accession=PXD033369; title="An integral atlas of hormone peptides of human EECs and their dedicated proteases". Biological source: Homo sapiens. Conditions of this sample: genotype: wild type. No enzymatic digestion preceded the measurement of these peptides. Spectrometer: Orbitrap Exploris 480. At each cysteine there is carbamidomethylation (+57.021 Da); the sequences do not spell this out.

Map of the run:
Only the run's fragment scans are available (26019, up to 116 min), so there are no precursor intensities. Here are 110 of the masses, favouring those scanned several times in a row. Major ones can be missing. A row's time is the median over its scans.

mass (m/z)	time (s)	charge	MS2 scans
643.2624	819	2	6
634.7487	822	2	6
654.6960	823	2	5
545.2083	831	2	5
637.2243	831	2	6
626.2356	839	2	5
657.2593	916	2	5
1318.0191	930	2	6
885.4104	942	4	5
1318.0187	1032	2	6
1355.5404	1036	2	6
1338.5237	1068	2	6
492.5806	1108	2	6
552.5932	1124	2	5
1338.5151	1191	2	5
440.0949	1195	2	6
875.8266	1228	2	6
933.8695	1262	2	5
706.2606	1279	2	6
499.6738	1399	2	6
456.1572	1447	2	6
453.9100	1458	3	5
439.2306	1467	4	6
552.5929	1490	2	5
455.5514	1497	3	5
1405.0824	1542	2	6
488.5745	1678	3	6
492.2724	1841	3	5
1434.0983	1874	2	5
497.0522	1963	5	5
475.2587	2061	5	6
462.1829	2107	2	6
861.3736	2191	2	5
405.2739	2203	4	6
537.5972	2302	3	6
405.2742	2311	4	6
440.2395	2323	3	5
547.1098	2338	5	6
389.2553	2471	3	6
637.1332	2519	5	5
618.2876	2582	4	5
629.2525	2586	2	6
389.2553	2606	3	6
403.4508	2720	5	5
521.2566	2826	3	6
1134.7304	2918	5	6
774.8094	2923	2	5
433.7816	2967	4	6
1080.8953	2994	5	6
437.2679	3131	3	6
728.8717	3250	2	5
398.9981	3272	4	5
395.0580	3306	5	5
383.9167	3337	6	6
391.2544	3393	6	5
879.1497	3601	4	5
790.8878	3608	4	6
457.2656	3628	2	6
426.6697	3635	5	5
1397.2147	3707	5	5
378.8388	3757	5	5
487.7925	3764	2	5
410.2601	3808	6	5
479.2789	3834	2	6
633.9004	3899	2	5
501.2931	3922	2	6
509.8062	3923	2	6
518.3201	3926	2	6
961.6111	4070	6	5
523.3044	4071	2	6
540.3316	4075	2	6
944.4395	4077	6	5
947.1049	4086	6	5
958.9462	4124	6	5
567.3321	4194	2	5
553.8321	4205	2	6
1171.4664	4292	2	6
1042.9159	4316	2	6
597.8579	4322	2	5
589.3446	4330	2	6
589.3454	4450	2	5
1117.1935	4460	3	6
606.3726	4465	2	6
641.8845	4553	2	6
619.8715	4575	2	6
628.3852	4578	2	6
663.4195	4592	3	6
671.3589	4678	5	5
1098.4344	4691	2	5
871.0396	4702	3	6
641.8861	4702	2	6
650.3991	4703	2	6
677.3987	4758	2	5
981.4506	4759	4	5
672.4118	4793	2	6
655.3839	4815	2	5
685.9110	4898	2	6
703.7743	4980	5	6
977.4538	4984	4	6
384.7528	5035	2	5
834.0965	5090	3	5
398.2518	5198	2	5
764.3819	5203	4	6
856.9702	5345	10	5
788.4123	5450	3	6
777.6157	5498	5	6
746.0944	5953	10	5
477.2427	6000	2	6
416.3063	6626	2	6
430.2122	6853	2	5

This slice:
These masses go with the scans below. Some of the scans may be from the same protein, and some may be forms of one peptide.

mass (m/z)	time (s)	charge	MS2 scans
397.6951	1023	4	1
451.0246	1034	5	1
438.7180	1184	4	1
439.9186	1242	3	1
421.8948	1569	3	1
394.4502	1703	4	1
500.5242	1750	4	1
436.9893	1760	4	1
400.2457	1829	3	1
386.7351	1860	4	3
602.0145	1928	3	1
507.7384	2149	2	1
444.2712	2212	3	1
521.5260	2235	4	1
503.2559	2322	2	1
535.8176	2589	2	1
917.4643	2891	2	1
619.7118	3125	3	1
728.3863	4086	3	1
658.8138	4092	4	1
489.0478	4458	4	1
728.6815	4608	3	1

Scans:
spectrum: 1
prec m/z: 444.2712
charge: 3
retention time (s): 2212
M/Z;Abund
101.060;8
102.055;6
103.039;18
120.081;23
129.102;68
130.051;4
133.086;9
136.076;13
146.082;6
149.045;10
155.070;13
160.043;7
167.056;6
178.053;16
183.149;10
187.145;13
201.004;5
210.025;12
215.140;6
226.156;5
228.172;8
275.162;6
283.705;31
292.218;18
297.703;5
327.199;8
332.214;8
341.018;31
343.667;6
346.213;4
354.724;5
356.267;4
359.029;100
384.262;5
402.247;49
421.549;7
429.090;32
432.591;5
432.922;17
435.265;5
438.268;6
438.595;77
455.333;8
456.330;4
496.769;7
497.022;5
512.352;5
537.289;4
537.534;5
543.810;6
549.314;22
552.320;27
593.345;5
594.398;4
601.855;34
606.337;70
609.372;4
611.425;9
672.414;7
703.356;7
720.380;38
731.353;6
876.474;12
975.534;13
Assigned peaks:
* 438.595 = precursor-17(3+)
* 606.337 = y6
* 402.247 = y4
* 720.380 = y7
* 601.855 = y12(2+)
* 552.320 = y11(2+)
* 120.081 = immonium F
* 549.314 = y5
* 975.534 = y10
* 876.474 = y9
* 611.425 = b6
* 455.333 = b4
* 228.172 = b2
* 703.356 = y7-17
* 438.268 = precursor-18(3+)
* 275.162 = y5(2+)
* 543.810 = y11-17(2+)
* 512.352 = b5
* 593.345 = y12-17(2+)
* 384.262 = internal-VKVG
* 354.724 = b7-17(2+)
* 297.703 = b6-17(2+)
* 594.398 = b6-17
* 356.267 = b3
Putative peptide: KVKVGVNGFGRIG
Estimated confidence: 99%

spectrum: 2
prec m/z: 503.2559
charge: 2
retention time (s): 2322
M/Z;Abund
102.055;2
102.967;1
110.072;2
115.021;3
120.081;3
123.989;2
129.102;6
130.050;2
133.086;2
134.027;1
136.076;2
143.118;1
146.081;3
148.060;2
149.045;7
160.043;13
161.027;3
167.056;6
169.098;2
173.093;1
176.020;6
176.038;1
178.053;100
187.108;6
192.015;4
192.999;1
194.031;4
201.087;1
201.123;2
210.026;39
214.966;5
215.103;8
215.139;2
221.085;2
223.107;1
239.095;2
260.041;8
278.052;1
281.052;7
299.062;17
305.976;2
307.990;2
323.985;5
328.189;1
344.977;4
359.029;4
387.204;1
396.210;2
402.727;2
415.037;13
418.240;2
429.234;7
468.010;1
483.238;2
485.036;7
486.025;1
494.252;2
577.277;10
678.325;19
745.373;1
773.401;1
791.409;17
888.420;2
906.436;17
Assigned peaks:
* 678.325 = y5
* 791.409 = y6
* 906.436 = y7
* 577.277 = y4
* 215.103 = b2
* 429.234 = b4
* 187.108 = a2
* 130.050 = y1-18
* 102.055 = immonium E
* 494.252 = precursor-18(2+)
* 396.210 = y6(2+)
* 148.060 = y1
* 888.420 = y7-18
* 387.204 = y6-18(2+)
* 773.401 = y6-18
* 745.373 = b6
* 328.189 = b3
Putative peptide: VDLTCRLE
Estimated confidence: 99%

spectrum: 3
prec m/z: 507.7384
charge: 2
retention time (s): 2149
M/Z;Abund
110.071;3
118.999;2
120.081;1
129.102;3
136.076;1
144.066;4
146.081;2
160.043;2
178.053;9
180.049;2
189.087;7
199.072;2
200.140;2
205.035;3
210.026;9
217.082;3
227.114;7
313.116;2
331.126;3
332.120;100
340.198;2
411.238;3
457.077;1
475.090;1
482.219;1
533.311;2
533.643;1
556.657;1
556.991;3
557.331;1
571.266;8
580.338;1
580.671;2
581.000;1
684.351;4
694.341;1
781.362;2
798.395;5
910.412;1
Assigned peaks:
* 571.266 = y5
* 189.087 = a2
* 227.114 = y2
* 798.395 = y7
* 684.351 = y6
* 217.082 = b2
* 411.238 = y4
* 110.071 = immonium H
* 331.126 = b3
* 199.072 = b2-18
* 313.116 = b3-18
* 781.362 = y7-17
* 340.198 = y3
* 482.219 = internal-CAIH
Putative peptide: DTNLCAIHA
Estimated confidence: 99%

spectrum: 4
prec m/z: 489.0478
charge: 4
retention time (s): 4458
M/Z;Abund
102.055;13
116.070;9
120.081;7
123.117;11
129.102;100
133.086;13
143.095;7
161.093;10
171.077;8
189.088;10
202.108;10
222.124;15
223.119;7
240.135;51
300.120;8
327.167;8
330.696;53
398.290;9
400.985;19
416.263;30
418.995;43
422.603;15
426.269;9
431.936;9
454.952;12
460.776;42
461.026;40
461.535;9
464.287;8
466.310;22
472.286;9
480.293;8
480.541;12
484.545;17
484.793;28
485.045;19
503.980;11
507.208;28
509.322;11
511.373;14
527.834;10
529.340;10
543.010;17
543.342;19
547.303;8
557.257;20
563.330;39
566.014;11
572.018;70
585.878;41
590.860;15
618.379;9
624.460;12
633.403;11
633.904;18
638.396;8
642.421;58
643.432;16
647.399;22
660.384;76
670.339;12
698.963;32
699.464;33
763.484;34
Assigned peaks:
* 660.384 = y5
* 572.018 = y14(3+)
* 642.421 = y10(2+)
* 330.696 = y5(2+)
* 240.135 = b2
* 585.878 = y9(2+)
* 563.330 = y4
* 763.484 = y12(2+)
* 699.464 = y11(2+)+i
* 698.963 = y11(2+)
* 416.263 = y3
* 484.793 = precursor-17(4+)
* 466.310 = y11(3+)
* 647.399 = b11(2+)
* 557.257 = b5
* 543.342 = y13(3+)+i
* 485.045 = precursor-17(4+)+i
* 633.904 = y10-17(2+)
* 484.545 = precursor-18(4+)
* 543.010 = y13(3+)
* 222.124 = b2-18
* 590.860 = b10(2+)
* 511.373 = internal-LIRK
* 102.055 = immonium E
* 670.339 = b6
* 509.322 = y12(3+)
* 189.088 = internal-ST
* 161.093 = internal-ST-28
* 529.340 = y8(2+)
* 398.290 = internal-IRK
* 431.936 = b11(3+)
* 638.396 = b11-18(2+)
* 464.287 = b12(3+)
* 171.077 = internal-ST-18
* 327.167 = b3
* 120.081 = immonium F
Putative peptide: (pyro)-QKSTELLIRKLPFQRL
Estimated confidence: 99%

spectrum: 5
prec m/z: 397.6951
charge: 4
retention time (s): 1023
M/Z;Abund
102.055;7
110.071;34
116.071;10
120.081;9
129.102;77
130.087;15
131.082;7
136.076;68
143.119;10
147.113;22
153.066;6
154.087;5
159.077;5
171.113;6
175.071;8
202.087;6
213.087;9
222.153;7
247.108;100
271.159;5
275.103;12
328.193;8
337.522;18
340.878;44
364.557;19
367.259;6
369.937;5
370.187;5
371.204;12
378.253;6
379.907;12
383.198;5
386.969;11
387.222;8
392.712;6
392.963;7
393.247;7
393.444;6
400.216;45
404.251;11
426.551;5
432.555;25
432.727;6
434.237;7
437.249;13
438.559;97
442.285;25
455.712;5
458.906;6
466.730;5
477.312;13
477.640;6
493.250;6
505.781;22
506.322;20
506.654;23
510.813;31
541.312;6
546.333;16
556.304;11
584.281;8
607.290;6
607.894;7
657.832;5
Assigned peaks:
* 247.108 = a2
* 438.559 = y12(3+)
* 129.102 = y1-18
* 136.076 = immonium Y
* 400.216 = y11(3+)
* 110.071 = immonium H
* 505.781 = y9(2+)
* 147.113 = y1
* 337.522 = y9(3+)
* 130.087 = y1-17
* 437.249 = y8(2+)
* 275.103 = b2
* 371.204 = y10(3+)
* 556.304 = y10(2+)
* 404.251 = y4
* 120.081 = immonium F
* 387.222 = y4-17
* 131.082 = internal-GT-28
* 541.312 = y5
* 159.077 = internal-GT
* 271.159 = y5(2+)
* 369.937 = y13(4+)
* 370.187 = y13(4+)+i
Putative peptide: (pyro)-QYDSTHGKFHGTVK
Estimated confidence: 99%

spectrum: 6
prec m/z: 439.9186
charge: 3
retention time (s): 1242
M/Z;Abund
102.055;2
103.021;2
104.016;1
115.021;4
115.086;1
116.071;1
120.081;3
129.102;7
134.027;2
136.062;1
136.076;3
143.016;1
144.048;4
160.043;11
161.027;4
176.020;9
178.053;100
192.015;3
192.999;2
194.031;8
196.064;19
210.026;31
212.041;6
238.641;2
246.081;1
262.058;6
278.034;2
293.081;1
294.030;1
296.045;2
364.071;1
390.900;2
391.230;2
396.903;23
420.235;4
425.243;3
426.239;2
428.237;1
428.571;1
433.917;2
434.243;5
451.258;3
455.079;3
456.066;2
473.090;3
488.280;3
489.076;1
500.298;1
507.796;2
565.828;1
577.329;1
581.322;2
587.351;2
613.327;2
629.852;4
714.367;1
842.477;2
Assigned peaks:
* 434.243 = precursor-17(3+)
* 488.280 = y4
* 451.258 = b8(2+)
* 136.076 = immonium Y
* 238.641 = b3(2+)
* 507.796 = b9(2+)
* 433.917 = precursor-18(3+)
* 587.351 = y5
* 581.322 = y10(2+)
* 102.055 = immonium E
* 613.327 = b5-17
* 842.477 = y8
* 577.329 = b10-17(2+)
* 714.367 = b6-17
Putative peptide: RYRPGTVALRE
Estimated confidence: 90%

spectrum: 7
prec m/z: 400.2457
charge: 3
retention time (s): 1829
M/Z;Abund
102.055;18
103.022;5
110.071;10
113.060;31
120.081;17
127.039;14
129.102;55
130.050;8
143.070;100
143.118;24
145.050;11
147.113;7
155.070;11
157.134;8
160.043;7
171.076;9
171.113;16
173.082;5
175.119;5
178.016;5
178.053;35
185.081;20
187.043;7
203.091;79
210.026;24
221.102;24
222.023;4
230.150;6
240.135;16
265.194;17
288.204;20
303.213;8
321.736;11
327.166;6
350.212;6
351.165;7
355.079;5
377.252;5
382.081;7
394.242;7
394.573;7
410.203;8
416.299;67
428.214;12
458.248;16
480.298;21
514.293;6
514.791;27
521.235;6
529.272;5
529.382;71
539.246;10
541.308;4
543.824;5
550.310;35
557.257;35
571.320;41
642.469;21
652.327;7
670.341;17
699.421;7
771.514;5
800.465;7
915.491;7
Against scan 4, this peptide measures about 754.45 Da lighter. Recurring here: scan 4's b2, b3, b5 and b6. Moved by the same mass, divided by the ion's charge: scan 4's y10(2+) to 265.194 (y4(2+) here), y11(2+) to 321.736 (y5(2+) here).
Assigned peaks:
* 529.382 = y4
* 416.299 = y3
* 129.102 = y1-18
* 557.257 = b5
* 642.469 = y5
* 480.298 = y8(2+)
* 102.055 = immonium E
* 265.194 = y4(2+)
* 670.341 = b6
* 240.135 = b2
* 428.214 = b4
* 321.736 = y5(2+)
* 539.246 = b5-18
* 303.213 = y2
* 410.203 = b4-18
* 394.573 = precursor-18(3+)+i
* 147.113 = y1
* 652.327 = b6-18
* 394.242 = precursor-18(3+)
* 327.166 = b3
* 771.514 = y6
* 377.252 = y6-18(2+)
Putative peptide: (pyro)-QKSTELLIRK
Estimated confidence: 99%

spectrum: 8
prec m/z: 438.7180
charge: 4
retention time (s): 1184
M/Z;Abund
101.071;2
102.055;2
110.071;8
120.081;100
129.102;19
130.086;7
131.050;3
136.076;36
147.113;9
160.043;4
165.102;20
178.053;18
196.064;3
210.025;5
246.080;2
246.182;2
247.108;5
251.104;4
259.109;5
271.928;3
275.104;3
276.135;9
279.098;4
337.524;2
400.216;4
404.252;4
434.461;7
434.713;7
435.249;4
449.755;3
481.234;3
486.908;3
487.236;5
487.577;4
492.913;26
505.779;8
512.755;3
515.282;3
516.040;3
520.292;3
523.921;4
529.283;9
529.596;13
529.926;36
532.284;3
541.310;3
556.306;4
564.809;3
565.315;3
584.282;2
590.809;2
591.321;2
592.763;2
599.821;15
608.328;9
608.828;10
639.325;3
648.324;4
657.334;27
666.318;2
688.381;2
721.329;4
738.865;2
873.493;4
Relative to scan 5, the neutral mass is about 164.09 Da heavier. Shared peaks include that scan's y1, y4, y5, y9(2+), y9(3+), y10(2+) and y11(3+).
Assigned peaks:
* 120.081 = immonium F
* 136.076 = immonium Y
* 657.334 = y12(2+)
* 492.913 = y13(3+)
* 129.102 = y1-18
* 599.821 = y11(2+)
* 147.113 = y1
* 276.135 = b2
* 505.779 = y9(2+)
* 110.071 = immonium H
* 434.461 = precursor-17(4+)
* 130.086 = y1-17
* 434.713 = precursor-17(4+)+i
* 259.109 = b2-17
* 251.104 = internal-YD-28
* 404.252 = y4
* 648.324 = y12-18(2+)
* 873.493 = y8
* 400.216 = y11(3+)
* 279.098 = internal-YD
* 556.306 = y10(2+)
* 541.310 = y5
* 738.865 = y13(2+)
* 101.071 = immonium Q
* 688.381 = y6
* 337.524 = y9(3+)
* 590.809 = y11-18(2+)
* 246.182 = y2
Putative peptide: FQYDSTHGKFHGTVK
Estimated confidence: 99%

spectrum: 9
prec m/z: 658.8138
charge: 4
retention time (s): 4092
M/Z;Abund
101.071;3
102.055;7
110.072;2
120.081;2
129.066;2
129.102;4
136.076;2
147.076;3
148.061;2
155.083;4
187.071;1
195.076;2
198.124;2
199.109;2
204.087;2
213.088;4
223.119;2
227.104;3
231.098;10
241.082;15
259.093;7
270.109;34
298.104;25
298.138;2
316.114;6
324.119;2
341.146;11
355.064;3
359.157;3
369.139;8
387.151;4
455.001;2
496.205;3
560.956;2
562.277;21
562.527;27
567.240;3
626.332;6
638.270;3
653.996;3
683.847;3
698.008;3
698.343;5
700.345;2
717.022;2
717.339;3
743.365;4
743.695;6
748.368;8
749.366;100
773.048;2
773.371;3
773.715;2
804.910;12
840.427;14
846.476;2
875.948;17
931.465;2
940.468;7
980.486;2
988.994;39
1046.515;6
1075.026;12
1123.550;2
Assigned peaks:
* 749.366 = y20(3+)
* 988.994 = y17(2+)
* 270.109 = internal-PGD
* 298.104 = b3-18
* 875.948 = y15(2+)
* 241.082 = b2-18
* 840.427 = y14(2+)
* 1075.026 = y19(2+)
* 804.910 = y13(2+)
* 341.146 = internal-APGD
* 231.098 = a2
* 748.368 = y12(2+)
* 369.139 = b4-18
* 940.468 = y16(2+)
* 102.055 = a1
* 259.093 = b2
* 1046.515 = y18(2+)
* 316.114 = b3
* 626.332 = y10(2+)
* 698.343 = y18(3+)+i
* 155.083 = internal-PG
* 213.088 = internal-DP
* 387.151 = b4
* 227.104 = internal-PE
* 567.240 = internal-PGDPEA
* 683.847 = y11(2+)
* 496.205 = internal-PGDPE
* 101.071 = internal-GA-28
* 698.008 = y18(3+)
* 359.157 = a4
* 980.486 = y17-17(2+)
* 717.022 = y19(3+)
* 129.066 = internal-GA
* 110.072 = immonium H
* 148.061 = y1
* 773.048 = y21(3+)
* 1123.550 = y20(2+)
* 199.109 = internal-PE-28
* 298.138 = internal-PEA
* 931.465 = y16-18(2+)
* 187.071 = internal-EG
Putative peptide: EEGAPGDPEAALEDNLARIRENHE
Estimated confidence: 99%

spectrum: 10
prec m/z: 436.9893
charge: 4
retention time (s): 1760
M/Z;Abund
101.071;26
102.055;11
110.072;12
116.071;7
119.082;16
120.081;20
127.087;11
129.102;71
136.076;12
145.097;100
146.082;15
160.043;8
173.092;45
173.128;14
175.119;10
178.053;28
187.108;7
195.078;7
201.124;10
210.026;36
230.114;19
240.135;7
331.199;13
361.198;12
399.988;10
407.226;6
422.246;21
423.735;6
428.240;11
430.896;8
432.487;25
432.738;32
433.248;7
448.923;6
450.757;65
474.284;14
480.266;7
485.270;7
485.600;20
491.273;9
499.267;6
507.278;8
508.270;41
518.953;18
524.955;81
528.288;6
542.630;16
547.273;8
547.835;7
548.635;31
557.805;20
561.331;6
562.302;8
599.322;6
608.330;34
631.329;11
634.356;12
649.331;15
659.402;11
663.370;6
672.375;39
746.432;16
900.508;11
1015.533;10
Assigned peaks:
* 145.097 = a2
* 524.955 = y14(3+)
* 450.757 = y8(2+)
* 173.092 = b2
* 508.270 = y9(2+)
* 672.375 = y12(2+)
* 608.330 = y11(2+)
* 432.738 = precursor-18(4+)+i
* 548.635 = y15(3+)
* 101.071 = immonium Q
* 432.487 = precursor-18(4+)
* 422.246 = y7(2+)
* 557.805 = y10(2+)
* 230.114 = internal-TQ
* 746.432 = y6
* 474.284 = y3
* 173.128 = internal-TV-28
* 361.198 = y2
* 900.508 = y8
* 659.402 = y5
* 175.119 = y1
* 201.124 = internal-TV
* 1015.533 = y9
* 491.273 = y13(3+)
* 499.267 = y9-18(2+)
* 599.322 = y11-18(2+)
* 663.370 = y12-18(2+)
Putative peptide: TATQKTVDGPSGKLWR
Estimated confidence: 99%

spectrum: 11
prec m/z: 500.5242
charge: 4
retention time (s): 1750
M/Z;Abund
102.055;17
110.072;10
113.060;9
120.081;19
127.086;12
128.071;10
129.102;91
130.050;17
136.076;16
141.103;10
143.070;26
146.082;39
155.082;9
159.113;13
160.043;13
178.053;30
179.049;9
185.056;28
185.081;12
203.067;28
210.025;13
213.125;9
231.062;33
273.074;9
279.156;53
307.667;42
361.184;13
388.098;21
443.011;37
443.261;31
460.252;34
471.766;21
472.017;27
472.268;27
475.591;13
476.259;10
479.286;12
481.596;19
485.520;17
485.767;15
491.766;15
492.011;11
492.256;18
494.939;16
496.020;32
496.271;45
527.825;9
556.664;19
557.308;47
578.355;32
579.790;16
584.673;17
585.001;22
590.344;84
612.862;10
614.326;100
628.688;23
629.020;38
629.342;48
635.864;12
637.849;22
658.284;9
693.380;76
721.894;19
Assigned peaks:
* 614.326 = y6
* 590.344 = y16(3+)
* 693.380 = b12(2+)
* 279.156 = y5(2+)
* 557.308 = y5
* 496.271 = precursor-17(4+)
* 307.667 = y6(2+)
* 629.020 = y17(3+)+i
* 443.011 = y16(4+)
* 460.252 = y4
* 231.062 = b2
* 496.020 = precursor-18(4+)
* 443.261 = y16(4+)+i
* 203.067 = a2
* 472.017 = y17(4+)+i
* 472.268 = y17(4+)+2i
* 628.688 = y17(3+)
* 471.766 = y17(4+)
* 721.894 = b13(2+)
* 556.664 = y15(3+)
* 481.596 = b13(3+)
* 102.055 = immonium E
* 361.184 = y3
* 127.086 = internal-GP-28
* 612.862 = y11(2+)
* 155.082 = internal-GP
Putative peptide: DDTSRSIIRNVKGPVREG
Estimated confidence: 99%

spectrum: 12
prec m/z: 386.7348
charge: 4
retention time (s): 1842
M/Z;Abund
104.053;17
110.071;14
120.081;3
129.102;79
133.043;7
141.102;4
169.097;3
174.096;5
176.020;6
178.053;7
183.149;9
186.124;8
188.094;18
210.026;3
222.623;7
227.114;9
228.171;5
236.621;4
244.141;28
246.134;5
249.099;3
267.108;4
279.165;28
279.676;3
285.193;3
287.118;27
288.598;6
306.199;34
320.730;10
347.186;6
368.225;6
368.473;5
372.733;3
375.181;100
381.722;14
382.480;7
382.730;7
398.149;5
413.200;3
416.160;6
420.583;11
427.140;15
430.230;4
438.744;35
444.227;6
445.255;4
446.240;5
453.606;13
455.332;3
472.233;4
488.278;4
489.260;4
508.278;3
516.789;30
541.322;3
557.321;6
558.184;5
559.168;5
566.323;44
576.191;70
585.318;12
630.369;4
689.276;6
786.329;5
Assigned peaks:
* 566.323 = y11(2+)
* 438.744 = y8(2+)
* 516.789 = y10(2+)
* 381.722 = y7(2+)
* 453.606 = y13(3+)
* 420.583 = y12(3+)
* 186.124 = b2
* 382.730 = precursor-17(4+)+i
* 382.480 = precursor-17(4+)
* 430.230 = y8-17(2+)
* 488.278 = y9(2+)
* 630.369 = y12(2+)
* 169.097 = b2-17
* 120.081 = immonium F
* 279.676 = y5(2+)
* 455.332 = internal-KVKV
* 285.193 = b3
* 508.278 = y10-17(2+)
* 541.322 = y5-17
Putative peptide: GKVKVGVNGFGRIGR
Estimated confidence: 99%

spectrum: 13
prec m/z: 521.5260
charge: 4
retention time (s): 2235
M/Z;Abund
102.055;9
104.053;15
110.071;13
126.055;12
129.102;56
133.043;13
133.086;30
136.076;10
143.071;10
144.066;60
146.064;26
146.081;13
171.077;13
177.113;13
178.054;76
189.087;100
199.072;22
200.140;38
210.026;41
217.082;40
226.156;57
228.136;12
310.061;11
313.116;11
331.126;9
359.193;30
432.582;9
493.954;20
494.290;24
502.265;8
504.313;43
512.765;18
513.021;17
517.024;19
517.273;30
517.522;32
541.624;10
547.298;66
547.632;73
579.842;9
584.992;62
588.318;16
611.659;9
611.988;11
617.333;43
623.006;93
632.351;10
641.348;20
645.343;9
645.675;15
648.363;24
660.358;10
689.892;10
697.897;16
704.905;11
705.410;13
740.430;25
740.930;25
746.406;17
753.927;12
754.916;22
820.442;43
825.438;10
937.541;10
Assigned peaks:
* 189.087 = a2
* 623.006 = y16(3+)
* 547.632 = y14(3+)+i
* 547.298 = y14(3+)
* 584.992 = y15(3+)
* 820.442 = y14(2+)
* 217.082 = b2
* 517.522 = precursor-17(4+)+i
* 359.193 = y3
* 517.273 = precursor-17(4+)
* 740.930 = y13(2+)+i
* 740.430 = y13(2+)
* 648.363 = y11(2+)
* 494.290 = y13(3+)+i
* 199.072 = b2-18
* 493.954 = y13(3+)
* 517.024 = precursor-18(4+)
* 104.053 = immonium M
* 133.043 = immonium C(cam)
* 705.410 = y12(2+)+i
* 110.071 = immonium H
* 313.116 = b3-18
* 704.905 = y12(2+)
* 432.582 = y11(3+)
* 331.126 = b3
* 579.842 = y10(2+)
Putative peptide: DTNLCAIHAKRVTIMPKD
Estimated confidence: 90%

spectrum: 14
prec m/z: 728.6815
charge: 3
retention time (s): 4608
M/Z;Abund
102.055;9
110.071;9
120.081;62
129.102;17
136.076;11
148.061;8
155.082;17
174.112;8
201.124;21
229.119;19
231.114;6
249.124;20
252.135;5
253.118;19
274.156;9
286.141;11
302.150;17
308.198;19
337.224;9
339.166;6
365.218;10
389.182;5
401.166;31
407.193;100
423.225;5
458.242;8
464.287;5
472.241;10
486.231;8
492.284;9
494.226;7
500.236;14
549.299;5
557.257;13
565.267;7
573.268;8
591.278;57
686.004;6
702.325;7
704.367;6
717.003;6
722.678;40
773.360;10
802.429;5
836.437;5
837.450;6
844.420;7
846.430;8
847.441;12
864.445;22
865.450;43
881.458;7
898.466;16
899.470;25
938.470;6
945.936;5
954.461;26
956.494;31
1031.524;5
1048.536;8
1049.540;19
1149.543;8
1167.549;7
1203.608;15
Assigned peaks:
* 120.081 = immonium F
* 722.678 = precursor-18(3+)
* 954.461 = y17(2+)
* 249.124 = a2
* 136.076 = immonium Y
* 773.360 = y7
* 102.055 = a1
* 110.071 = immonium H
* 148.061 = y1
* 1149.543 = b10-18
* 565.267 = y5
* 702.325 = y6
* 844.420 = y15(2+)
* 1167.549 = b10
* 945.936 = b17-18(2+)
Putative peptide: EFGYSNRVVDLMAHMASKE
Estimated confidence: 90%
Probably co-isolated: DLGDVGPPIPSPGFS/2 at m/z 727.86, with b2 229.119, y2 253.118, b3 286.141, b4 401.166, y4 407.193, y5 494.226, b5 500.236, b6 557.257, y6 591.278, y7 704.367, b9 864.445, y9 898.466, b11 1048.536

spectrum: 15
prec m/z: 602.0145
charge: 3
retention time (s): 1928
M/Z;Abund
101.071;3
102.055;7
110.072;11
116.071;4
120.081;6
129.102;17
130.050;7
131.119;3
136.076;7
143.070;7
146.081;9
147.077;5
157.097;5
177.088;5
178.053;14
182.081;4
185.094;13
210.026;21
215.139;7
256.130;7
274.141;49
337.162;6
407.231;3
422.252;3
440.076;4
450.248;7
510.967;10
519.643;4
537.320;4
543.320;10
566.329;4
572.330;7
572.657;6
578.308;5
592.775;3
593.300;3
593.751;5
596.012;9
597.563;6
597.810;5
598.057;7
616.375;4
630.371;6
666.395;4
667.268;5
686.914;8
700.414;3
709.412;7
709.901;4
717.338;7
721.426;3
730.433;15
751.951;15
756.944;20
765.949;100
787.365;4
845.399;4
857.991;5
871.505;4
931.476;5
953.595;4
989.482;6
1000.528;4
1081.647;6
Assigned peaks:
* 765.949 = b16(2+)
* 274.141 = y3
* 756.944 = b16-18(2+)
* 730.433 = b15(2+)
* 185.094 = internal-PS
* 110.072 = immonium H
* 596.012 = precursor-18(3+)
* 686.914 = b14(2+)
* 450.248 = b5
* 256.130 = y3-18
* 337.162 = b4
* 630.371 = b13(2+)
* 578.308 = b6
* 857.991 = b18(2+)
* 177.088 = y2
* 157.097 = internal-PS-28
* 422.252 = a5
* 721.426 = b15-18(2+)
* 101.071 = a2
Putative peptide: AGAHLQGGAKRVIISAPSA
Estimated confidence: 99%

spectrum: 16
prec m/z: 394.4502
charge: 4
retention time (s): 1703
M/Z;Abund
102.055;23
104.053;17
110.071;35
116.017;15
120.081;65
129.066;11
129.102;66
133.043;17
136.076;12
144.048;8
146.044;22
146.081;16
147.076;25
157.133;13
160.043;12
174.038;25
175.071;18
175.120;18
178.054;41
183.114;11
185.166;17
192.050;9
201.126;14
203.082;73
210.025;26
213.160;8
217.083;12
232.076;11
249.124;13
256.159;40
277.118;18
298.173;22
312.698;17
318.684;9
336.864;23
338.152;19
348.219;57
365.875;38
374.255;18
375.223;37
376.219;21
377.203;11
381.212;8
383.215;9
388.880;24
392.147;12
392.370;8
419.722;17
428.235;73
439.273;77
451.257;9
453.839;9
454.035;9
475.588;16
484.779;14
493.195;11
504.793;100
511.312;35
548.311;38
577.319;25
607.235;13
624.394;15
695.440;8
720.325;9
Assigned peaks:
* 428.235 = y7(2+)
* 120.081 = immonium F
* 348.219 = y6(2+)
* 256.159 = y4(2+)
* 110.071 = immonium H
* 511.312 = y4
* 102.055 = immonium E
* 175.120 = y1
* 277.118 = b2
* 374.255 = y3
* 133.043 = immonium C(cam)
* 419.722 = y7-17(2+)
* 312.698 = y5(2+)
* 624.394 = y5
* 484.779 = y8(2+)
* 607.235 = b5
* 249.124 = a2
* 392.147 = b3
* 493.195 = b4
* 720.325 = b6
* 695.440 = y6
Putative peptide: FEDTNLCAIHAKR
Estimated confidence: 99%

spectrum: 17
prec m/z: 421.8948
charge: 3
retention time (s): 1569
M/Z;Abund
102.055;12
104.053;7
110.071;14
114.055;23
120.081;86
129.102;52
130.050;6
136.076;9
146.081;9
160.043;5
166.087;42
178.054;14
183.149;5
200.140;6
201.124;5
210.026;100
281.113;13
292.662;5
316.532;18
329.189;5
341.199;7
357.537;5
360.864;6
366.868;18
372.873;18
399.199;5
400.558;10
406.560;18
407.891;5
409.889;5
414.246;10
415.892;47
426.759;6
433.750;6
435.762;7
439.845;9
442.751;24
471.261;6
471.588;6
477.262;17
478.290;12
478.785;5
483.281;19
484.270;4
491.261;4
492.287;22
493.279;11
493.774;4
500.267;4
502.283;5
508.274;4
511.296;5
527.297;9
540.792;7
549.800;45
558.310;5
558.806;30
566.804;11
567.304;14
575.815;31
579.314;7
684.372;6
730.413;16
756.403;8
Assigned peaks:
* 120.081 = immonium F
* 415.892 = precursor-18(3+)
* 549.800 = b10(2+)
* 166.087 = y1
* 575.815 = y10(2+)
* 442.751 = b8(2+)
* 114.055 = b1
* 492.287 = b9(2+)
* 483.281 = b9-18(2+)
* 567.304 = y10-17(2+)
* 281.113 = y2
* 102.055 = immonium E
* 566.804 = y10-18(2+)
* 414.246 = internal-ERK
* 527.297 = b4
* 756.403 = b7
* 579.314 = y5
* 540.792 = b10-18(2+)
* 341.199 = y9(3+)
* 200.140 = internal-AK
* 433.750 = b8-18(2+)
* 502.283 = y9-18(2+)
* 292.662 = b5(2+)
* 399.199 = b3
* 511.296 = y9(2+)
* 508.274 = y4
Putative peptide: (ac)-AERKGTAKVDF
Estimated confidence: 99%

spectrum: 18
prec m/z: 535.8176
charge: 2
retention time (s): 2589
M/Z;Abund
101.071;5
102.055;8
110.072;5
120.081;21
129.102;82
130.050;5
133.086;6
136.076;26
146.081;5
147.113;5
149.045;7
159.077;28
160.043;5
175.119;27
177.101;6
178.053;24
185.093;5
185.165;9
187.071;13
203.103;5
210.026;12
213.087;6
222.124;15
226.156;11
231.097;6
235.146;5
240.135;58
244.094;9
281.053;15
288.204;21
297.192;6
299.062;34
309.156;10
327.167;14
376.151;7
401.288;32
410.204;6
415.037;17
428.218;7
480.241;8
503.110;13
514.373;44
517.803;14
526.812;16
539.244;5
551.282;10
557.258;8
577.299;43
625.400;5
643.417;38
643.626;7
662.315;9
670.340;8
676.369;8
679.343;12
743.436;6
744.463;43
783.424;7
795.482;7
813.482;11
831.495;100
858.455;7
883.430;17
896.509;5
Relative to scan 7, the neutral mass is about 128.09 Da lighter. The peaks in common include scan 7's b2, b3, b4, b5 and b6. Shifted by that mass: scan 7's y2 to 175.119 (y1 here), y3 to 288.204 (y2 here), y4 to 401.288 (y3 here), y5 to 514.373 (y4 here), y6 to 643.417 (y5 here).
Assigned peaks:
* 831.495 = y7
* 240.135 = b2
* 514.373 = y4
* 744.463 = y6
* 643.417 = y5
* 401.288 = y3
* 175.119 = y1
* 288.204 = y2
* 526.812 = precursor-18(2+)
* 222.124 = b2-18
* 327.167 = b3
* 813.482 = y7-18
* 309.156 = b3-18
* 102.055 = immonium E
* 670.340 = b6
* 557.258 = b5
* 783.424 = b7
* 428.218 = b4
* 213.087 = internal-TE-18
* 410.204 = b4-18
* 231.097 = internal-TE
* 539.244 = b5-18
* 625.400 = y5-18
* 101.071 = immonium Q
* 203.103 = internal-TE-28
* 896.509 = b8
Putative peptide: (pyro)-QKSTELLIR
Estimated confidence: 99%

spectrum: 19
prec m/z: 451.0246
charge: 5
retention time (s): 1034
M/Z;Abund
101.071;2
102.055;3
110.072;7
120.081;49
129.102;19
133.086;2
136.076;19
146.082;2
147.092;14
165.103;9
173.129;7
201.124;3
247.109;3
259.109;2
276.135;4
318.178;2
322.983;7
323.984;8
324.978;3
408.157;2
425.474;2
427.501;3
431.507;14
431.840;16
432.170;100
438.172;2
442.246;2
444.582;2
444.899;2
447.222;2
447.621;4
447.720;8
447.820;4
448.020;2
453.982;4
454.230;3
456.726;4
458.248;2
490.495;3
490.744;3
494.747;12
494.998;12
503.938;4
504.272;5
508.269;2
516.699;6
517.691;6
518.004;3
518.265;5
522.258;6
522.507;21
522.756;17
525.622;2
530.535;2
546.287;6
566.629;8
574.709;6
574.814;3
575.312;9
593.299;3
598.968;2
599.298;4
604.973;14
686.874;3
Against scan 8, this peptide measures about 499.24 Da heavier. Shared peaks include that scan's b2. Shifted by that mass, divided by the ion's charge: that scan's y9(3+) to 503.938 (y14(3+) here), y11(3+) to 566.629 (y16(3+) here).
Assigned peaks:
* 120.081 = immonium F
* 129.102 = y1-18
* 136.076 = immonium Y
* 604.973 = y17(3+)
* 566.629 = y16(3+)
* 110.072 = immonium H
* 504.272 = y14(3+)+i
* 447.621 = precursor-17(5+)
* 276.135 = b2
* 503.938 = y14(3+)
* 447.820 = precursor-17(5+)+i
* 102.055 = immonium E
* 686.874 = y13(2+)
* 448.020 = precursor-17(5+)+2i
* 458.248 = y13(3+)
* 447.222 = y4
* 259.109 = b2-17
* 101.071 = immonium Q
* 318.178 = y3
Putative peptide: FQYDSTHGKFHGTVKAENGK
Estimated confidence: 90%

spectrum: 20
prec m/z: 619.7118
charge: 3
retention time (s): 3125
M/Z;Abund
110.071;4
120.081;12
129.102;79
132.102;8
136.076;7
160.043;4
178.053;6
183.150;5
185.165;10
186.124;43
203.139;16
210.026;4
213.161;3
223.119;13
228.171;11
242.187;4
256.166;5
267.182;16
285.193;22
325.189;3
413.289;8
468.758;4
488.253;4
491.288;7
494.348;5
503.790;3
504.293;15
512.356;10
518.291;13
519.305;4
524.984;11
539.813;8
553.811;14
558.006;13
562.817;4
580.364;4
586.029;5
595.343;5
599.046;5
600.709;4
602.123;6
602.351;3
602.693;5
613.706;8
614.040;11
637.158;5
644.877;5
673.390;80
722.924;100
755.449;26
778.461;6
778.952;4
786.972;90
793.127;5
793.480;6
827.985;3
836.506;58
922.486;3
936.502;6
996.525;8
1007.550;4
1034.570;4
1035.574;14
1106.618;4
Relative to scan 12, the neutral mass is about 313.20 Da heavier. Recurring here: scan 12's b2 and b3. Moved by the same mass, divided by the ion's charge: that scan's y8(2+) to 595.343 (y11(2+) here), y9(2+) to 644.877 (y12(2+) here), y10(2+) to 673.390 (y13(2+) here), y11(2+) to 722.924 (y14(2+) here), y12(2+) to 786.972 (y15(2+) here).
Assigned peaks:
* 722.924 = y14(2+)
* 786.972 = y15(2+)
* 673.390 = y13(2+)
* 836.506 = y16(2+)
* 186.124 = b2
* 285.193 = b3
* 267.182 = b3-18
* 558.006 = y16(3+)
* 120.081 = immonium F
* 614.040 = precursor-17(3+)
* 524.984 = y15(3+)
* 228.171 = internal-KV
* 185.165 = internal-LV-28
* 512.356 = b5
* 413.289 = b4
* 613.706 = precursor-18(3+)
* 778.461 = y15-17(2+)
* 644.877 = y12(2+)
* 494.348 = b5-18
* 256.166 = internal-VGV
* 595.343 = y11(2+)
* 600.709 = y17(3+)
* 213.161 = internal-LV
* 827.985 = y16-17(2+)
Putative peptide: GKVKVGVNGFGRIGRLVT
Estimated confidence: 90%

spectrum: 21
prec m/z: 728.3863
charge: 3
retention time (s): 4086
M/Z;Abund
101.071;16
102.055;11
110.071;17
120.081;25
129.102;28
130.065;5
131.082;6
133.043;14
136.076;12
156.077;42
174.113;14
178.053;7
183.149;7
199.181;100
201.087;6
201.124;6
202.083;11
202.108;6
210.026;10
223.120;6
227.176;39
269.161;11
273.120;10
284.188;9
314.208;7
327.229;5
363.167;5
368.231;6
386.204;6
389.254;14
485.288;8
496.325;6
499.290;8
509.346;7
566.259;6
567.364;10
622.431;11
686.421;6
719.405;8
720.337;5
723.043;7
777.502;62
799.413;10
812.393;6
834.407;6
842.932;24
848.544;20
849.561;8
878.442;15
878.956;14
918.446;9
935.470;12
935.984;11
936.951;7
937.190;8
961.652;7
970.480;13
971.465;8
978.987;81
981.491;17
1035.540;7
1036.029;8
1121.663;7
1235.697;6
Assigned peaks:
* 199.181 = a2
* 978.987 = y18(2+)
* 777.502 = y7
* 156.077 = y1
* 227.176 = b2
* 842.932 = y15(2+)
* 848.544 = y8
* 110.071 = immonium H
* 878.442 = y16(2+)
* 389.254 = y7(2+)
* 133.043 = immonium C(cam)
* 970.480 = y18-17(2+)
* 935.470 = y17(2+)
* 622.431 = internal-PLAKVI
* 269.161 = y2
* 202.083 = internal-SN
* 799.413 = y14(2+)
* 273.120 = internal-SNA
* 567.364 = y5
* 284.188 = y5(2+)
* 499.290 = b5
* 719.405 = y13(2+)
* 1035.540 = y19(2+)
* 509.346 = internal-PLAKV
* 314.208 = b3
* 1121.663 = y10
* 368.231 = y3
* 496.325 = y4
* 386.204 = internal-ISNA
* 1235.697 = y11
* 201.124 = internal-IS
Putative peptide: IISNASCTTNCLAPLAKVIH
Estimated confidence: 99%

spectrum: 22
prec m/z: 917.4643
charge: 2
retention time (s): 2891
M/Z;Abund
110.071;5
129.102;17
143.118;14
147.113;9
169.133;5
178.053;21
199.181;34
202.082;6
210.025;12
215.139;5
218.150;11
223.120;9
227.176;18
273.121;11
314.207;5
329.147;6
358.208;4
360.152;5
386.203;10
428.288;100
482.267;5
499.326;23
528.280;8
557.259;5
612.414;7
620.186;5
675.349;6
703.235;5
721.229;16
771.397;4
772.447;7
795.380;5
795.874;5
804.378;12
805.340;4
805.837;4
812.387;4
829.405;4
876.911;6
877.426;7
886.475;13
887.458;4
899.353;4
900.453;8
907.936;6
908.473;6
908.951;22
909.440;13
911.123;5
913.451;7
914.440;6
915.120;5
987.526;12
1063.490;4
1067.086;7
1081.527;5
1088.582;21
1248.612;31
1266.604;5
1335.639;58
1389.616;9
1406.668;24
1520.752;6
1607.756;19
Compared with scan 21, this peptide measures about 349.22 Da lighter. The peaks in common include that scan's b2 and b3. Shifted by that mass, divided by the ion's charge: that scan's y7 to 428.288 (y4 here), y8 to 499.326 (y5 here), y10 to 772.447 (y7 here), y11 to 886.475 (y8 here), y18(2+) to 804.378 (y15(2+) here).
Assigned peaks:
* 428.288 = y4
* 1335.639 = y12
* 199.181 = a2
* 1248.612 = y11
* 1406.668 = b13
* 499.326 = y5
* 908.951 = precursor-17(2+)
* 1088.582 = y10
* 1607.756 = y15
* 227.176 = b2
* 129.102 = y1-18
* 886.475 = y8
* 987.526 = y9
* 804.378 = y15(2+)
* 273.121 = internal-SNA
* 218.150 = y2
* 386.203 = internal-ISNA
* 147.113 = y1
* 1389.616 = b13-17
* 772.447 = y7
* 612.414 = y6
* 202.082 = internal-SN
* 908.473 = precursor-18(2+)
* 795.874 = y15-17(2+)
* 314.207 = b3
* 482.267 = b5-17
* 360.152 = internal-SNAS
* 795.380 = y15-18(2+)
Putative peptide: IISNASCTTNCLAPLAK
Estimated confidence: 99%

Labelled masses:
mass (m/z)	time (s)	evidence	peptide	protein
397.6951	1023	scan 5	(pyro)-QYDSTHGKFHGTVK	GAPDH
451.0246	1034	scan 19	FQYDSTHGKFHGTVKAENGK	GAPDH
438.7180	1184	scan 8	FQYDSTHGKFHGTVK	GAPDH
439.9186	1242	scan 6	RYRPGTVALRE	H3C1 (or a close relative)
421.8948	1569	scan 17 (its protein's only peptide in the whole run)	(ac)-AERKGTAKVDF	LARS1 (rests on one peptide)
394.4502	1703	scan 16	FEDTNLCAIHAKR	H3C1 (or a close relative)
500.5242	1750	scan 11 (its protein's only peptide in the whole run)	DDTSRSIIRNVKGPVREG	RPS28 (rests on one peptide)
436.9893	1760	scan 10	TATQKTVDGPSGKLWR	GAPDH
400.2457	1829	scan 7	(pyro)-QKSTELLIRK	H3C1 (or a close relative)
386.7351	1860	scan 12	GKVKVGVNGFGRIGR	GAPDH
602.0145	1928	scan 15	AGAHLQGGAKRVIISAPSA	GAPDH
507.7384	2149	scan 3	DTNLCAIHA	H3C1 (or a close relative)
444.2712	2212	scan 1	KVKVGVNGFGRIG	GAPDH
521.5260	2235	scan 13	DTNLCAIHAKRVTIMPKD	H3C1 (or a close relative)
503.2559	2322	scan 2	VDLTCRLE	GAPDH
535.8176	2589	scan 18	(pyro)-QKSTELLIR	H3C1 (or a close relative)
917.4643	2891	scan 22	IISNASCTTNCLAPLAK	GAPDH
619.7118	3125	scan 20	GKVKVGVNGFGRIGRLVT	GAPDH
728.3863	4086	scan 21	IISNASCTTNCLAPLAKVIH	GAPDH
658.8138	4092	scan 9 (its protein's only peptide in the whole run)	EEGAPGDPEAALEDNLARIRENHE	MAN1A1 (rests on one peptide)
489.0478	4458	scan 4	(pyro)-QKSTELLIRKLPFQRL	H3C1 (or a close relative)
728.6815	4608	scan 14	EFGYSNRVVDLMAHMASKE	GAPDH

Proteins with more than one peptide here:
- Scans 1, 2, 5, 8, 10, 12, 14, 15, 19, 20, 21 and 22: 12 peptides of Glyceraldehyde-3-phosphate dehydrogenase (GAPDH, P04406). These scans cover residues 2-19, 47-66, 108-126, 146-165, 182-197, 243-250 and 317-335 of its 335 residues.
- Scans 3, 4, 6, 7, 13, 16 and 18: 7 peptides of Histone H3.1 (H3C1, P68431). These scans cover residues 41-51, 56-71 and 105-124 of its 136 residues. Each could also come from a close relative.